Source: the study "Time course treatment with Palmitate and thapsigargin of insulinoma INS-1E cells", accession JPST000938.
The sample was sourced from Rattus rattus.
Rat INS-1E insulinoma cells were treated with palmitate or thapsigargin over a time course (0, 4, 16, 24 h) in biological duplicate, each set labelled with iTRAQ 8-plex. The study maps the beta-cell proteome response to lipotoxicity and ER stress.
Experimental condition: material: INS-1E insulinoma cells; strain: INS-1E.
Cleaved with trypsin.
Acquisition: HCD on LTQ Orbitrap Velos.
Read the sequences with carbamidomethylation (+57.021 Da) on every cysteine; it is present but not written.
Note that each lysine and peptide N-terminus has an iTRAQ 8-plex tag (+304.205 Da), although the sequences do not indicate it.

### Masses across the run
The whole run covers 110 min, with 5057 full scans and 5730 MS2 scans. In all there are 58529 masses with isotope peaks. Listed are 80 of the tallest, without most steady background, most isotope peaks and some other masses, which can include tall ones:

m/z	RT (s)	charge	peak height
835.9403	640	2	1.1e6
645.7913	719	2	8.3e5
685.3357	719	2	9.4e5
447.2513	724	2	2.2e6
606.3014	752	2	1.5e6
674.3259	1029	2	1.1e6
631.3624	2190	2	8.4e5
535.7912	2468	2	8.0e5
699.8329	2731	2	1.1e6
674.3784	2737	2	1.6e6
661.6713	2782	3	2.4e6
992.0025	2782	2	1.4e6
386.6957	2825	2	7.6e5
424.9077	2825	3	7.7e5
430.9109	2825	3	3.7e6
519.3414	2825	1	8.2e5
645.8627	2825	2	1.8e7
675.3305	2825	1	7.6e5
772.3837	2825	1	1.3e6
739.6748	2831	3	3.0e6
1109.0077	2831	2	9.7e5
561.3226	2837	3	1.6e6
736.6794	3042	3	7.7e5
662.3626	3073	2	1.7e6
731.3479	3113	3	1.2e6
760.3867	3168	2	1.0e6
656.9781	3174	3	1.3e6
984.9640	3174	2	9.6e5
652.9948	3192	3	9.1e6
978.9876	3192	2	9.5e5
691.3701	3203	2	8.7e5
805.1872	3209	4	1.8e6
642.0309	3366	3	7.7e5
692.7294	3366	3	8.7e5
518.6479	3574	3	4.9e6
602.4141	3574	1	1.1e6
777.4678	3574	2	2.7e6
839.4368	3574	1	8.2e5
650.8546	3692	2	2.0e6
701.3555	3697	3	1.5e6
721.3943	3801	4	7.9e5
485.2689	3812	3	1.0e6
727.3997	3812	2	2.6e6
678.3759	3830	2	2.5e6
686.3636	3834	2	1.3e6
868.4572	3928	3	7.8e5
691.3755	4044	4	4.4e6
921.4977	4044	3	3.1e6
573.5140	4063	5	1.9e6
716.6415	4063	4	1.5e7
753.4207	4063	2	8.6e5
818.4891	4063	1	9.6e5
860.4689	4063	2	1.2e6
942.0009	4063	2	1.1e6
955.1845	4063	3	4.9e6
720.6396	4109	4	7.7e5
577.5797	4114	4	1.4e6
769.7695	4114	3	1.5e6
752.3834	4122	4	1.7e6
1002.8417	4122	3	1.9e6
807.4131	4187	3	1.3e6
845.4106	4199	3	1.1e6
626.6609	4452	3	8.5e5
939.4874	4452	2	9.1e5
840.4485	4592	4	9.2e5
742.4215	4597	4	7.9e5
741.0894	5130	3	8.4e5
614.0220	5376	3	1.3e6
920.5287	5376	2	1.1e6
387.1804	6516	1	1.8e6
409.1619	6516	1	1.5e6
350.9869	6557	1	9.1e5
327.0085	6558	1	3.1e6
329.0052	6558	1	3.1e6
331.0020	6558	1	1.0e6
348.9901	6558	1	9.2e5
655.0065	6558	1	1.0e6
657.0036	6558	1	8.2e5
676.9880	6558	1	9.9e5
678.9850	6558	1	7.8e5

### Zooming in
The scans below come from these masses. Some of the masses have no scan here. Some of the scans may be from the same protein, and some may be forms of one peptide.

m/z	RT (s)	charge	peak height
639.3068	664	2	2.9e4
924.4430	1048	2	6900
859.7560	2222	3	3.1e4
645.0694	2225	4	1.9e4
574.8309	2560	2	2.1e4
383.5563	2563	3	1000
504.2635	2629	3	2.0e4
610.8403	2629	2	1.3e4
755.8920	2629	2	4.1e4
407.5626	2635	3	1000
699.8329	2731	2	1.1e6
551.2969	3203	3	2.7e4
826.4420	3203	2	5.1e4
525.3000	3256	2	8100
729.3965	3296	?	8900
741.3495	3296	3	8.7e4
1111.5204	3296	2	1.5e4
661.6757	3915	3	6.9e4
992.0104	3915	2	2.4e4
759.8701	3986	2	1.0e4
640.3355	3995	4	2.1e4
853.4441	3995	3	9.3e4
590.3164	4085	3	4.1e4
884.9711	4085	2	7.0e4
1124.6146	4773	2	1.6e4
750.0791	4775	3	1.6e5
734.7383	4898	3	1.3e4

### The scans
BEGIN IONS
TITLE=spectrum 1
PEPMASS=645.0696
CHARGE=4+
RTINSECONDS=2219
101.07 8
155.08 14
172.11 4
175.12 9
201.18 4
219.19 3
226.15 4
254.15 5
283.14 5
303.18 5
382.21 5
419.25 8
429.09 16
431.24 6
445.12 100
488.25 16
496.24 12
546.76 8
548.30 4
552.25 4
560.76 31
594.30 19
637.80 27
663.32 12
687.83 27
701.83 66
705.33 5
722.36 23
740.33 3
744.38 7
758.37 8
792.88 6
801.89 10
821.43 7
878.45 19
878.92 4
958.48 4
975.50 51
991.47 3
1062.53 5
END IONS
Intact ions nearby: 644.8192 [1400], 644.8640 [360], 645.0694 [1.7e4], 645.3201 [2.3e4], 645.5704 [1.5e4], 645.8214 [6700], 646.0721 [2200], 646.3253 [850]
Top hit: NEDGRDEPGQLSPGVQYQQR (confident)
Protein: Cyclin-dependent kinase 18 (Cdk18, O35832, Rattus norvegicus)
Peak annotations: 175.12 y1, 303.18 y2, 431.24 y3, 594.30 y4, 722.36 y5, 821.43 y6, 878.45 y7, 975.50 y8, 488.25 y8++, 1062.53 y9, 419.25 b1, 548.30 b2, 663.32 b3, 991.47 b6, 496.24 b6++, 560.76 b7++, 637.80 b9++, 701.83 b10++, 758.37 b11++, 801.89 b12++, 878.92 b14++, 705.33 y5-NH3, 958.48 y8-NH3, 552.25 b7-NH3++, 792.88 b12-H2O++, 155.08 int PG, 254.15 int PGV, 283.14 int PGQ, 382.21 int PGVQ, 101.07 imm Q

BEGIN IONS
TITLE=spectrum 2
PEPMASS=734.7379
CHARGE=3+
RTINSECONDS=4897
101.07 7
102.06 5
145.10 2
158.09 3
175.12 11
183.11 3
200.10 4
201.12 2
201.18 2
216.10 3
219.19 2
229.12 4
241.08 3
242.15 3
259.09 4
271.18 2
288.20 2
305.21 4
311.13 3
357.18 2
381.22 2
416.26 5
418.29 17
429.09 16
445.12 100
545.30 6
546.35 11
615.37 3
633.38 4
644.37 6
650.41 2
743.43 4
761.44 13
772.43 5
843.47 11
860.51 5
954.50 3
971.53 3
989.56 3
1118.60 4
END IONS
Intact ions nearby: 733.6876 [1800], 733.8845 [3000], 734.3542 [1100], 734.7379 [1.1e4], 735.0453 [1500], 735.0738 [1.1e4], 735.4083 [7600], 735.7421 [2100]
Top hit: LQSQVEELQAQVEQLR (confident)
Protein: Similar to paraneoplastic antigen (Predicted) (Cdr2l, A6HKM0, Rattus norvegicus)
Peak annotations: 175.12 y1, 288.20 y2, 416.26 y3, 545.30 y4, 644.37 y5, 772.43 y6, 843.47 y7, 971.53 y8, 418.29 b1, 546.35 b2, 633.38 b3, 761.44 b4, 860.51 b5, 989.56 b6, 1118.60 b7, 158.09 y1-NH3, 271.18 y2-NH3, 954.50 y8-NH3, 615.37 b3-H2O, 743.43 b4-H2O, 200.10 int QA, 201.12 int VE-CO, 216.10 int QS, 229.12 int VE, 241.08 int EE-H2O, 242.15 int LQ, 259.09 int EE, 357.18 int QVE, 101.07 imm Q, 102.06 imm E, 305.21 intact tag

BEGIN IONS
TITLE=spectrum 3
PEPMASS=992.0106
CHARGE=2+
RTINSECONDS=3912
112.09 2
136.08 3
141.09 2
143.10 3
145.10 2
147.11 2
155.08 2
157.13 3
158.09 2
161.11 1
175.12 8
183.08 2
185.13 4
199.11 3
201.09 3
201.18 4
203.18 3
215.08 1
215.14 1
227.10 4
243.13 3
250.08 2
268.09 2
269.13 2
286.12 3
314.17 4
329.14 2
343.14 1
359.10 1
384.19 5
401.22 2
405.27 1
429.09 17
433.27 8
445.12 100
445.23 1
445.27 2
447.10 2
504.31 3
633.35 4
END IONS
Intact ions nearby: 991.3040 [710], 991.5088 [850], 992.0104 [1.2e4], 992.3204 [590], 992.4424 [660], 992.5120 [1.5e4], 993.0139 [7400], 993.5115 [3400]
Top hit: QAEIAIECSIYPER (fairly confident)
Protein: Phosphatidylinositol 4-kinase type 2-alpha (Pi4k2a, Q99M64, Rattus norvegicus)
Peak annotations: 175.12 y1, 401.22 y3, 433.27 b1, 504.31 b2, 633.35 b3, 158.09 y1-NH3, 384.19 y3-NH3, 405.27 a1, 112.09 imm R-NH3, 136.08 imm Y

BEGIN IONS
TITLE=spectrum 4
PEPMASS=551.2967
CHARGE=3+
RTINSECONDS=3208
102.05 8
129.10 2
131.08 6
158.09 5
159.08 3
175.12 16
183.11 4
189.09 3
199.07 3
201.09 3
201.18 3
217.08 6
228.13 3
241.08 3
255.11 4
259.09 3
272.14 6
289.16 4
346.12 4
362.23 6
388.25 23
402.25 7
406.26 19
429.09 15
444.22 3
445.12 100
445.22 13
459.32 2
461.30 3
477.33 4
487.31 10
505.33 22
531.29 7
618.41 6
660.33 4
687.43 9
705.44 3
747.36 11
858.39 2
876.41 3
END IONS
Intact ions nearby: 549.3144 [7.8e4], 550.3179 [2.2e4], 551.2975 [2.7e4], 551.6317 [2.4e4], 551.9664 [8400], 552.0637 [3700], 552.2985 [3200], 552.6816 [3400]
Top hit: TVLSAESEELNR (confident)
Protein: Mediator of RNA polymerase II transcription subunit 23 (Med23, Q5EB59, Rattus norvegicus)
Peak annotations: 175.12 y1, 289.16 y2, 402.25 y3, 531.29 y4, 660.33 y5, 747.36 y6, 876.41 y7, 406.26 b1, 505.33 b2, 618.41 b3, 705.44 b4, 158.09 y1-NH3, 272.14 y2-NH3, 858.39 y7-H2O, 487.31 b2-H2O, 687.43 b4-H2O, 477.33 a2, 346.12 int ESE, 102.05 imm E

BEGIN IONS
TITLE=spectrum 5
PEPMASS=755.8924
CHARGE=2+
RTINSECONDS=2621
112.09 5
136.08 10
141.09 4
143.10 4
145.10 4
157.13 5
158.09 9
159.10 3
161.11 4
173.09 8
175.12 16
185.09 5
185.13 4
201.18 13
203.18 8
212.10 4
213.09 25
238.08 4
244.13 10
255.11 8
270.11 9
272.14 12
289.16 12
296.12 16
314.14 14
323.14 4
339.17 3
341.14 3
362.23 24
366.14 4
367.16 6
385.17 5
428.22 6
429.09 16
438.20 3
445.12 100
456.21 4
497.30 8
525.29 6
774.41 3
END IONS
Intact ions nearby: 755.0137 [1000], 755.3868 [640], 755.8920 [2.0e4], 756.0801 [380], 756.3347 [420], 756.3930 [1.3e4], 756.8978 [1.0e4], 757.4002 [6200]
Top hit: GYPDTAALENR (confident)
Protein: Nuclear receptor co-repressor 2 (Ncor2, A0A0G2JU91, Rattus norvegicus)
Peak annotations: 175.12 y1, 289.16 y2, 774.41 y7, 362.23 b1, 525.29 b2, 158.09 y1-NH3, 272.14 y2-NH3, 497.30 a2, 244.13 int TAA, 296.12 int PDT-H2O, 314.14 int PDT, 385.17 int PDTA, 428.22 int ALEN, 456.21 int PDTAA, 112.09 imm R-NH3, 136.08 imm Y

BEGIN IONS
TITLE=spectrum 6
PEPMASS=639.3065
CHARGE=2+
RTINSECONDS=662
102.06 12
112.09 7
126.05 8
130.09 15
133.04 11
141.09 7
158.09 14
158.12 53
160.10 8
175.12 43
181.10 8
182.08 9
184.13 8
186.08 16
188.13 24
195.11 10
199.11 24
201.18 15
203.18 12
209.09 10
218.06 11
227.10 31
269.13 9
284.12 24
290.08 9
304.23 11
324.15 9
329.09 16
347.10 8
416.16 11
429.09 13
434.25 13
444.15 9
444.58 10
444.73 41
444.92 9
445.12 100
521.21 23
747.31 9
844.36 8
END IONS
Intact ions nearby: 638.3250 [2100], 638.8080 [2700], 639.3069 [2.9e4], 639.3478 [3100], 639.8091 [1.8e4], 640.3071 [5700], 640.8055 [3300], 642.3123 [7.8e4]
Top hit: EPPEGCER (fairly confident)
Protein: Family with sequence similarity 117, member B (Fam117b, F1M8D5, Rattus norvegicus)
Peak annotations: 175.12 y1, 521.21 y4, 747.31 y6, 844.36 y7, 434.25 b1, 158.09 y1-NH3, 102.06 imm E, 112.09 imm R-NH3, 133.04 imm C(cam)

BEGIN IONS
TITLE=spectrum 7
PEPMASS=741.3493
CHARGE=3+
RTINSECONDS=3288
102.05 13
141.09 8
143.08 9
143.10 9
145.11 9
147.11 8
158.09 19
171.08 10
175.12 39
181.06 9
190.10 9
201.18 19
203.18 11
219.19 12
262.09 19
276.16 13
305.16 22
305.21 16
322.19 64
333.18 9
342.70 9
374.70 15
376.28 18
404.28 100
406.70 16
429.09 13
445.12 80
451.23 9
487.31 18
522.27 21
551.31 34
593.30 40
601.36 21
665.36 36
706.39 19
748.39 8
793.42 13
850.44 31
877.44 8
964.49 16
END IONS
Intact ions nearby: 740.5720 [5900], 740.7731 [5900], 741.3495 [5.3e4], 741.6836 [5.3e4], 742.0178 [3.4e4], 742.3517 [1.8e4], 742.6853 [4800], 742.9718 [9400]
Top hit: VM(+15.99)NM(+15.99)EESTNGSLAAEFR (confident)
Protein: Signal transducer and activator of transcription 1 (Stat1, A0A0G2JX93, Rattus norvegicus)
Peak annotations: 175.12 y1, 322.19 y2, 451.23 y3, 522.27 y4, 593.30 y5, 706.39 y6, 793.42 y7, 850.44 y8, 964.49 y9, 404.28 b1, 551.31 b2, 665.36 b3, 158.09 y1-NH3, 305.16 y2-NH3, 487.31 b2-CH4SO, 601.36 b3-CH4SO, 748.39 b4-CH4SO, 877.44 b5-CH4SO, 376.28 a1, 143.08 int AA, 262.09 int M(+15.99)N, 102.05 imm E, 305.21 intact tag

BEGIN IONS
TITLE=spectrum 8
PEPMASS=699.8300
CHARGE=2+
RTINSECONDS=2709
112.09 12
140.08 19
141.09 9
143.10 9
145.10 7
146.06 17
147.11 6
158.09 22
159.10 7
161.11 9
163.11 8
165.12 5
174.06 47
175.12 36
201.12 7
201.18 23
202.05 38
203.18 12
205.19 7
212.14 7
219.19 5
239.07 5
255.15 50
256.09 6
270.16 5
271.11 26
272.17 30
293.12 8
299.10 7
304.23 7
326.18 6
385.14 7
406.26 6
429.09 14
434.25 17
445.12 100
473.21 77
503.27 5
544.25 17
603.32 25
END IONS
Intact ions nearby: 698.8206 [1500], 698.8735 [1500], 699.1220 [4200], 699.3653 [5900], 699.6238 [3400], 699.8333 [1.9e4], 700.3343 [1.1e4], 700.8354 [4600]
Top hit: no confident match

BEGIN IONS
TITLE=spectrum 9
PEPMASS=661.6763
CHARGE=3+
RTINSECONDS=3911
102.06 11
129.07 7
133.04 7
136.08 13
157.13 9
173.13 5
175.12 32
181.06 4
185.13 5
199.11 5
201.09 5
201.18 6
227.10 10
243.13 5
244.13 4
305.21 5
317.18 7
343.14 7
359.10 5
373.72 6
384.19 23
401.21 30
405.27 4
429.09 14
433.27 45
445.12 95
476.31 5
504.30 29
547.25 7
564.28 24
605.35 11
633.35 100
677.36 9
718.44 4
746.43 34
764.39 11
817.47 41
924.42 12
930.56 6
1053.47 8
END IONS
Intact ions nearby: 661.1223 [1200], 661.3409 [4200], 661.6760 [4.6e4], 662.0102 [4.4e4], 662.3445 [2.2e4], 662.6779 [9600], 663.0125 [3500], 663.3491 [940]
Same neutral mass as scan 3, at another charge and at about the same time. The peaks in common include that scan's b1, b2, b3, y1 and y3.
Top hit: QAEIAIECSIYPER (confident)
Protein: Phosphatidylinositol 4-kinase type 2-alpha (Pi4k2a, Q99M64, Rattus norvegicus)
Peak annotations: 175.12 y1, 401.21 y3, 564.28 y4, 677.36 y5, 764.39 y6, 924.42 y7, 1053.47 y8, 433.27 b1, 504.30 b2, 633.35 b3, 746.43 b4, 817.47 b5, 930.56 b6, 384.19 y3-NH3, 547.25 y4-NH3, 405.27 a1, 476.31 a2, 605.35 a3, 718.44 a4, 157.13 int IA-CO, 185.13 int IA, 199.11 int PE-CO, 201.09 int AE, 227.10 int PE, 243.13 int EI, 102.06 imm E, 133.04 imm C(cam), 136.08 imm Y, 305.21 intact tag

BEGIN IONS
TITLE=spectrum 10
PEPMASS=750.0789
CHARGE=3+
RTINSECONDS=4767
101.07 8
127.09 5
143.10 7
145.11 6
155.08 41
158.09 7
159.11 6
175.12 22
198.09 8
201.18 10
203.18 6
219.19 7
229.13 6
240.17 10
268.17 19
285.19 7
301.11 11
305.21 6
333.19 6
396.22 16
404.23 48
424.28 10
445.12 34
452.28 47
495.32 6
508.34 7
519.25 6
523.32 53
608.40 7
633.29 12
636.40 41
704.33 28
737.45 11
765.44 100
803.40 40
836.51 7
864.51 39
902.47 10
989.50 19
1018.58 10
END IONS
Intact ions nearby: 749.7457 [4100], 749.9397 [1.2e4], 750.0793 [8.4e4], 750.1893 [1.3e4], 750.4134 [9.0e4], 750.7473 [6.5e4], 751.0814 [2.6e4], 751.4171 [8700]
Top hit: FALEVPGLQSVVANDASAR (confident)
Protein: tRNA (guanine(26)-N(2))-dimethyltransferase (Trmt1, A0A140UHW6, Rattus norvegicus)
Peak annotations: 175.12 y1, 333.19 y3, 404.23 y4, 519.25 y5, 633.29 y6, 704.33 y7, 803.40 y8, 902.47 y9, 989.50 y10, 452.28 b1, 523.32 b2, 636.40 b3, 765.44 b4, 864.51 b5, 1018.58 b7, 158.09 y1-NH3, 229.13 y2-NH3, 424.28 a1, 495.32 a2, 608.40 a3, 737.45 a4, 836.51 a5, 127.09 int PG-CO, 155.08 int PG, 268.17 int PGL, 301.11 int AND, 396.22 int PGLQ, 101.07 imm Q, 305.21 intact tag

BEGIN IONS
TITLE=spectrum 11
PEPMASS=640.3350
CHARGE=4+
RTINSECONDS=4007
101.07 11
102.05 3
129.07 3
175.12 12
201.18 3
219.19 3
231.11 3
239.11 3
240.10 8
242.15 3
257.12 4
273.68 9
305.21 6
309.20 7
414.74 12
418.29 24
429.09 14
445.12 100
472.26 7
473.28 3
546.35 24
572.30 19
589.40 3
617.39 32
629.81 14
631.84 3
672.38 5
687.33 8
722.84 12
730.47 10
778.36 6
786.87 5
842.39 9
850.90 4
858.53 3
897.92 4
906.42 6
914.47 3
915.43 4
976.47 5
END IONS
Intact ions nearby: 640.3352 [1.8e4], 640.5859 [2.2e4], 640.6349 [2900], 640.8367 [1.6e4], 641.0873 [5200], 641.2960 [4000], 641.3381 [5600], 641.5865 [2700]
Top hit: IQALQQQADDAEDRAQGLQR (confident)
Protein: Tropomyosin alpha-4 chain (Tpm4, P09495, Rattus norvegicus)
Peak annotations: 175.12 y1, 473.28 y4, 672.38 y6, 414.74 y7++, 472.26 y8++, 572.30 y10++, 629.81 y11++, 687.33 y12++, 722.84 y13++, 786.87 y14++, 850.90 y15++, 418.29 b1, 546.35 b2, 617.39 b3, 730.47 b4, 858.53 b5, 778.36 y14-NH3++, 842.39 y15-NH3++, 906.42 y16-NH3++, 589.40 a3, 242.15 int LQ, 257.12 int QQ, 101.07 imm Q, 102.05 imm E, 305.21 intact tag

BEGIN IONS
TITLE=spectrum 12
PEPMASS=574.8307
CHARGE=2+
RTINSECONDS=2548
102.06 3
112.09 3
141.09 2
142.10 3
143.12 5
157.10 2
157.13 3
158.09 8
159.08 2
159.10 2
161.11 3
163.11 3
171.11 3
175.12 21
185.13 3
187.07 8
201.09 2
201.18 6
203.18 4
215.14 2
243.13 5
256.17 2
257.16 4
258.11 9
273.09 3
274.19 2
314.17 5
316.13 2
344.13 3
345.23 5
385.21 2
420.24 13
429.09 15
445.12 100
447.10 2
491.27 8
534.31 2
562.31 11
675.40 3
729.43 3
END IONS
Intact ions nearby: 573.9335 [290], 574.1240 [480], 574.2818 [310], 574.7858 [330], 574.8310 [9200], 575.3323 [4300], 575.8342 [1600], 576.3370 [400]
Top hit: DAALEAVR (confident)
Protein: Cytoplasmic tRNA 2-thiolation protein 1 (Ctu1, B1WBV0, Rattus norvegicus)
Peak annotations: 175.12 y1, 274.19 y2, 345.23 y3, 729.43 y7, 420.24 b1, 491.27 b2, 562.31 b3, 675.40 b4, 158.09 y1-NH3, 257.16 y2-NH3, 534.31 a3, 256.17 int AAL, 314.17 int ALE, 385.21 int AALE, 102.06 imm E, 112.09 imm R-NH3

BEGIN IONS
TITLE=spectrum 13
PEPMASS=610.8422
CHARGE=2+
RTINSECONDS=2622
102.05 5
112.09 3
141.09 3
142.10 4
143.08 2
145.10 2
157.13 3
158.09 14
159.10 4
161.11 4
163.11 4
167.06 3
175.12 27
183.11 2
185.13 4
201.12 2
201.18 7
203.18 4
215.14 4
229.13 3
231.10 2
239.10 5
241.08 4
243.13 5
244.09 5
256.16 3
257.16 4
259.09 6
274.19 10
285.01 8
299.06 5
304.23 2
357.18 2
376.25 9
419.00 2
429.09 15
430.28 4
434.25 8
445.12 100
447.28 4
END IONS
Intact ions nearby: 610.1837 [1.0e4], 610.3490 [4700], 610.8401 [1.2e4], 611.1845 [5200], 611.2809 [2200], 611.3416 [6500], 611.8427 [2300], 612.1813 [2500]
Top hit: AALEEEVR (confident)
Protein: Signal-induced proliferation-associated protein 1 (Sipa1, Q6I7S1, Rattus norvegicus)
Peak annotations: 175.12 y1, 274.19 y2, 376.25 b1, 447.28 b2, 158.09 y1-NH3, 257.16 y2-NH3, 102.05 imm E, 112.09 imm R-NH3

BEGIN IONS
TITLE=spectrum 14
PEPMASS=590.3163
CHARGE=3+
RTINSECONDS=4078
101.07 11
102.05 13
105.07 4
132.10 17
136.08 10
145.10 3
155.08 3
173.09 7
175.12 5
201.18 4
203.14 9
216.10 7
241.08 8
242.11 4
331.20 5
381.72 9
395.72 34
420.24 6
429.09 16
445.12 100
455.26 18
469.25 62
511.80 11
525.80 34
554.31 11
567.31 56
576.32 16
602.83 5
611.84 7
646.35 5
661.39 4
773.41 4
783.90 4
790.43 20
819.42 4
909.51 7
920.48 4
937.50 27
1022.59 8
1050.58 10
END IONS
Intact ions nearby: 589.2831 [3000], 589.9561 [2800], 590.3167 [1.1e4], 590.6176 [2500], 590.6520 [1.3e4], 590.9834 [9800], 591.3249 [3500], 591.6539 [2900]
Top hit: RAEEFLTASQEAL (confident)
Protein: Serine/threonine-protein phosphatase 2A 56 kDa regulatory subunit (Ppp2r5d, A0A8I6A6K6, Rattus norvegicus)
Peak annotations: 132.10 y1, 203.14 y2, 661.39 b3, 331.20 b3++, 790.43 b4, 395.72 b4++, 937.50 b5, 469.25 b5++, 1050.58 b6, 525.80 b6++, 576.32 b7++, 611.84 b8++, 783.90 b11++, 819.42 b12++, 773.41 b4-NH3, 920.48 b5-NH3, 567.31 b7-H2O++, 602.83 b8-H2O++, 646.35 b9-H2O++, 909.51 a5, 1022.59 a6, 145.10 int TA-CO, 155.08 int TA-H2O, 173.09 int TA, 216.10 int SQ, 101.07 imm Q, 102.05 imm E

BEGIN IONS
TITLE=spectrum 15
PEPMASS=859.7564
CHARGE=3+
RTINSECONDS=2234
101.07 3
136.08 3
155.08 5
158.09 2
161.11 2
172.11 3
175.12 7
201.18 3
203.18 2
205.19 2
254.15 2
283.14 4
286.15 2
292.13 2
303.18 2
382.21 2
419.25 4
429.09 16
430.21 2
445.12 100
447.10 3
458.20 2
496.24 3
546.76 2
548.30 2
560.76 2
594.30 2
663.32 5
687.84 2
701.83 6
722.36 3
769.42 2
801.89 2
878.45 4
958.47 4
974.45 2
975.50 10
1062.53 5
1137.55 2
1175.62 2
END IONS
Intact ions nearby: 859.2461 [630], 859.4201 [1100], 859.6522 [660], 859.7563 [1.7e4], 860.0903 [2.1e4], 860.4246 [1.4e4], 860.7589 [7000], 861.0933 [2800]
The same neutral mass as scan 1, in a different charge state and at about the same time. Recurring here: that scan's b12++, y1, y2, y4, y5, y7, y8 and y9.
Top hit: NEDGRDEPGQLSPGVQYQQR (confident)
Protein: Cyclin-dependent kinase 18 (Cdk18, O35832, Rattus norvegicus)
Peak annotations: 175.12 y1, 303.18 y2, 594.30 y4, 722.36 y5, 878.45 y7, 975.50 y8, 1062.53 y9, 1175.62 y10, 419.25 b1, 548.30 b2, 663.32 b3, 496.24 b6++, 560.76 b7++, 701.83 b10++, 801.89 b12++, 158.09 y1-NH3, 286.15 y2-NH3, 958.47 y8-NH3, 430.21 b5-NH3++, 974.45 b6-NH3, 254.15 int PGV, 283.14 int PGQ, 382.21 int PGVQ, 458.20 int EDGR, 101.07 imm Q, 136.08 imm Y

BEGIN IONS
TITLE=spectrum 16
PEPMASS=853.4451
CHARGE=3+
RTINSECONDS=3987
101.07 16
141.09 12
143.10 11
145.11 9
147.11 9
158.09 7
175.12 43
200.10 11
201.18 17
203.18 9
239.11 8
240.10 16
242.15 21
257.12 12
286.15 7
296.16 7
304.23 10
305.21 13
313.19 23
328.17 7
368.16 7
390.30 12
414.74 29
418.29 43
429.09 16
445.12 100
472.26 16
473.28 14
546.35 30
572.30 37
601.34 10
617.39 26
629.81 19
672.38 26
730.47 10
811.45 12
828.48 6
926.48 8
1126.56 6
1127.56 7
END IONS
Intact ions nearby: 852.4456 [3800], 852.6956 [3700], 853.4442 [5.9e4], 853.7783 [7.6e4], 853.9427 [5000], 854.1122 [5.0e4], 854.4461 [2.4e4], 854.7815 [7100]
The same neutral mass as scan 11, at another charge and at about the same time. Recurring here: that scan's b4, y1, y4, y6, y7++, y8++, y10++ and y11++.
Top hit: IQALQQQADDAEDRAQGLQR (confident)
Protein: Tropomyosin alpha-4 chain (Tpm4, P09495, Rattus norvegicus)
Peak annotations: 175.12 y1, 473.28 y4, 601.34 y5, 672.38 y6, 828.48 y7, 414.74 y7++, 472.26 y8++, 572.30 y10++, 629.81 y11++, 418.29 b1, 546.35 b2, 617.39 b3, 730.47 b4, 158.09 y1-NH3, 286.15 y2-NH3, 811.45 y7-NH3, 926.48 y8-NH3, 1126.56 y10-NH3, 390.30 a1, 200.10 int QA, 242.15 int LQ, 257.12 int QQ, 313.19 int QAL, 101.07 imm Q, 305.21 intact tag, 1127.56 y10-NH3 isotope

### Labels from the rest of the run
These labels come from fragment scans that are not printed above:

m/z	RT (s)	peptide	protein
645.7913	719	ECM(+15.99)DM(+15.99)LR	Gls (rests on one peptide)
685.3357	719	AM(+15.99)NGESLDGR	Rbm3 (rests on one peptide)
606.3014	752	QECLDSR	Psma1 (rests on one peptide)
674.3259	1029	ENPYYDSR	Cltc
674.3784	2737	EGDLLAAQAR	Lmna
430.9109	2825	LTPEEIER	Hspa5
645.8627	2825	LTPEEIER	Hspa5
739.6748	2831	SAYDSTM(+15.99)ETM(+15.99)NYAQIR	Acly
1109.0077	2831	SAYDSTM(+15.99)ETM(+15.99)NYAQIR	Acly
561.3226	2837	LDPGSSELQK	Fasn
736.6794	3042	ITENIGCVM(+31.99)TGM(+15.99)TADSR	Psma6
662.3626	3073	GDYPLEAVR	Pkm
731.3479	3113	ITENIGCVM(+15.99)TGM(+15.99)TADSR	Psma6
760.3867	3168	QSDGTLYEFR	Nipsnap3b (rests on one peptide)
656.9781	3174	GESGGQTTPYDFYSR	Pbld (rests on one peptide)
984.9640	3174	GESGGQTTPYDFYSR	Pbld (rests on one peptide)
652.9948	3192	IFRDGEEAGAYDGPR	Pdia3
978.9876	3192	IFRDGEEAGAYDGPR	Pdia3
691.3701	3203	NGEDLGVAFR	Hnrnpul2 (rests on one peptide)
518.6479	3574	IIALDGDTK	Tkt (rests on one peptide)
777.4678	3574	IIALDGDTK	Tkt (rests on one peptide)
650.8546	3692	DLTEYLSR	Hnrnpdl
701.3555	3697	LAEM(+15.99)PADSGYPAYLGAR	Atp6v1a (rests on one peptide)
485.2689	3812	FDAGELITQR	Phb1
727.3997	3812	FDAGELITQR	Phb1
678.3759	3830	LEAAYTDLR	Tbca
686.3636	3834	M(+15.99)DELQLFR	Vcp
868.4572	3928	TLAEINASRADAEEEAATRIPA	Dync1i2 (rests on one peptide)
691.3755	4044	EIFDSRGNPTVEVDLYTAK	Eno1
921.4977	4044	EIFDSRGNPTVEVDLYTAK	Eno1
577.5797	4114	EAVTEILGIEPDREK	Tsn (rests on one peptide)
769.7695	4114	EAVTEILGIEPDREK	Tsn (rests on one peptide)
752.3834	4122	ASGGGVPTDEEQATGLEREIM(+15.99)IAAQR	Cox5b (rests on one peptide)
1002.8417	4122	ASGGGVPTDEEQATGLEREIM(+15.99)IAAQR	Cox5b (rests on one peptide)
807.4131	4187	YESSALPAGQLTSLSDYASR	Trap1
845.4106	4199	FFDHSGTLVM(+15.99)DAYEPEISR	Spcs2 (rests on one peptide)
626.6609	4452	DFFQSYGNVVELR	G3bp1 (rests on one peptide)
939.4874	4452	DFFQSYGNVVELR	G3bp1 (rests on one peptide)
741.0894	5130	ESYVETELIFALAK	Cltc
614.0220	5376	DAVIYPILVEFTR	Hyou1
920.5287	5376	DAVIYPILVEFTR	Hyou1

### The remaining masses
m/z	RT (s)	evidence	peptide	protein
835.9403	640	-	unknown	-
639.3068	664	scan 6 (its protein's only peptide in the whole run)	EPPEGCER	Fam117b (rests on one peptide)
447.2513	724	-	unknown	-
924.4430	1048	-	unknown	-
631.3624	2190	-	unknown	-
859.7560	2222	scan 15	NEDGRDEPGQLSPGVQYQQR	Cdk18
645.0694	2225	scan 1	NEDGRDEPGQLSPGVQYQQR	Cdk18
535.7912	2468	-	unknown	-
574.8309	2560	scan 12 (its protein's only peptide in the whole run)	DAALEAVR	Ctu1 (rests on one peptide)
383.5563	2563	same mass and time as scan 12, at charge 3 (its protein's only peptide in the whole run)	DAALEAVR	Ctu1 (rests on one peptide)
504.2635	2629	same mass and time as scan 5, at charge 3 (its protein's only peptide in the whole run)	GYPDTAALENR	Ncor2 (rests on one peptide)
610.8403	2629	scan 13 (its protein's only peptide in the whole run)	AALEEEVR	Sipa1 (rests on one peptide)
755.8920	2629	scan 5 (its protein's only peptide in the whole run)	GYPDTAALENR	Ncor2 (rests on one peptide)
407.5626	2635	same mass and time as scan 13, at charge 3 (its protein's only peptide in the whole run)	AALEEEVR	Sipa1 (rests on one peptide)
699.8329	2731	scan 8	unknown	-
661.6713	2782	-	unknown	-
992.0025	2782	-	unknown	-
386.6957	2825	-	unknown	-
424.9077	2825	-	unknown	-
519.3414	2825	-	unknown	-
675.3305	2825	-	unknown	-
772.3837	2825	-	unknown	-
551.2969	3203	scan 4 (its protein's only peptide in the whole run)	TVLSAESEELNR	Med23 (rests on one peptide)
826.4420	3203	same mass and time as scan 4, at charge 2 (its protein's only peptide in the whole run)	TVLSAESEELNR	Med23 (rests on one peptide)
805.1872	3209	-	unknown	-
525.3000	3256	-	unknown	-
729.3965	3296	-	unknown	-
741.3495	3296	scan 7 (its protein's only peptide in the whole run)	VM(+15.99)NM(+15.99)EESTNGSLAAEFR	Stat1 (rests on one peptide)
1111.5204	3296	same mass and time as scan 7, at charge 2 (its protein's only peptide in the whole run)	VM(+15.99)NM(+15.99)EESTNGSLAAEFR	Stat1 (rests on one peptide)
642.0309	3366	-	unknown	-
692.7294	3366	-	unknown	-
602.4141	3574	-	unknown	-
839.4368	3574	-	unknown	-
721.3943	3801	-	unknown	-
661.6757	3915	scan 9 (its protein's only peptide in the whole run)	QAEIAIECSIYPER	Pi4k2a (rests on one peptide)
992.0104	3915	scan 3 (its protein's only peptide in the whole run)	QAEIAIECSIYPER	Pi4k2a (rests on one peptide)
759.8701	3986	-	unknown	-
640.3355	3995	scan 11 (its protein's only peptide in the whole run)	IQALQQQADDAEDRAQGLQR	Tpm4 (rests on one peptide)
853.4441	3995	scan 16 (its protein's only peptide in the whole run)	IQALQQQADDAEDRAQGLQR	Tpm4 (rests on one peptide)
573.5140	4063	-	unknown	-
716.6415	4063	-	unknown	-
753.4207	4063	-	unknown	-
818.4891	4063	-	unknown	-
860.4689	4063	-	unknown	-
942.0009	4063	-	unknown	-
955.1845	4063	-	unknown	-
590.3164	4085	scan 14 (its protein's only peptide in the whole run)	RAEEFLTASQEAL	Ppp2r5d (rests on one peptide)
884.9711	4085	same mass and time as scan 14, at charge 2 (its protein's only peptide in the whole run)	RAEEFLTASQEAL	Ppp2r5d (rests on one peptide)
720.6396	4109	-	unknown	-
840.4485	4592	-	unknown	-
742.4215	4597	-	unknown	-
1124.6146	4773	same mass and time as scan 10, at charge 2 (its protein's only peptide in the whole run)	FALEVPGLQSVVANDASAR	Trmt1 (rests on one peptide)
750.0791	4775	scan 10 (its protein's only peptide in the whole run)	FALEVPGLQSVVANDASAR	Trmt1 (rests on one peptide)
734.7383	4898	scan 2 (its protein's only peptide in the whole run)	LQSQVEELQAQVEQLR	Cdr2l (rests on one peptide)
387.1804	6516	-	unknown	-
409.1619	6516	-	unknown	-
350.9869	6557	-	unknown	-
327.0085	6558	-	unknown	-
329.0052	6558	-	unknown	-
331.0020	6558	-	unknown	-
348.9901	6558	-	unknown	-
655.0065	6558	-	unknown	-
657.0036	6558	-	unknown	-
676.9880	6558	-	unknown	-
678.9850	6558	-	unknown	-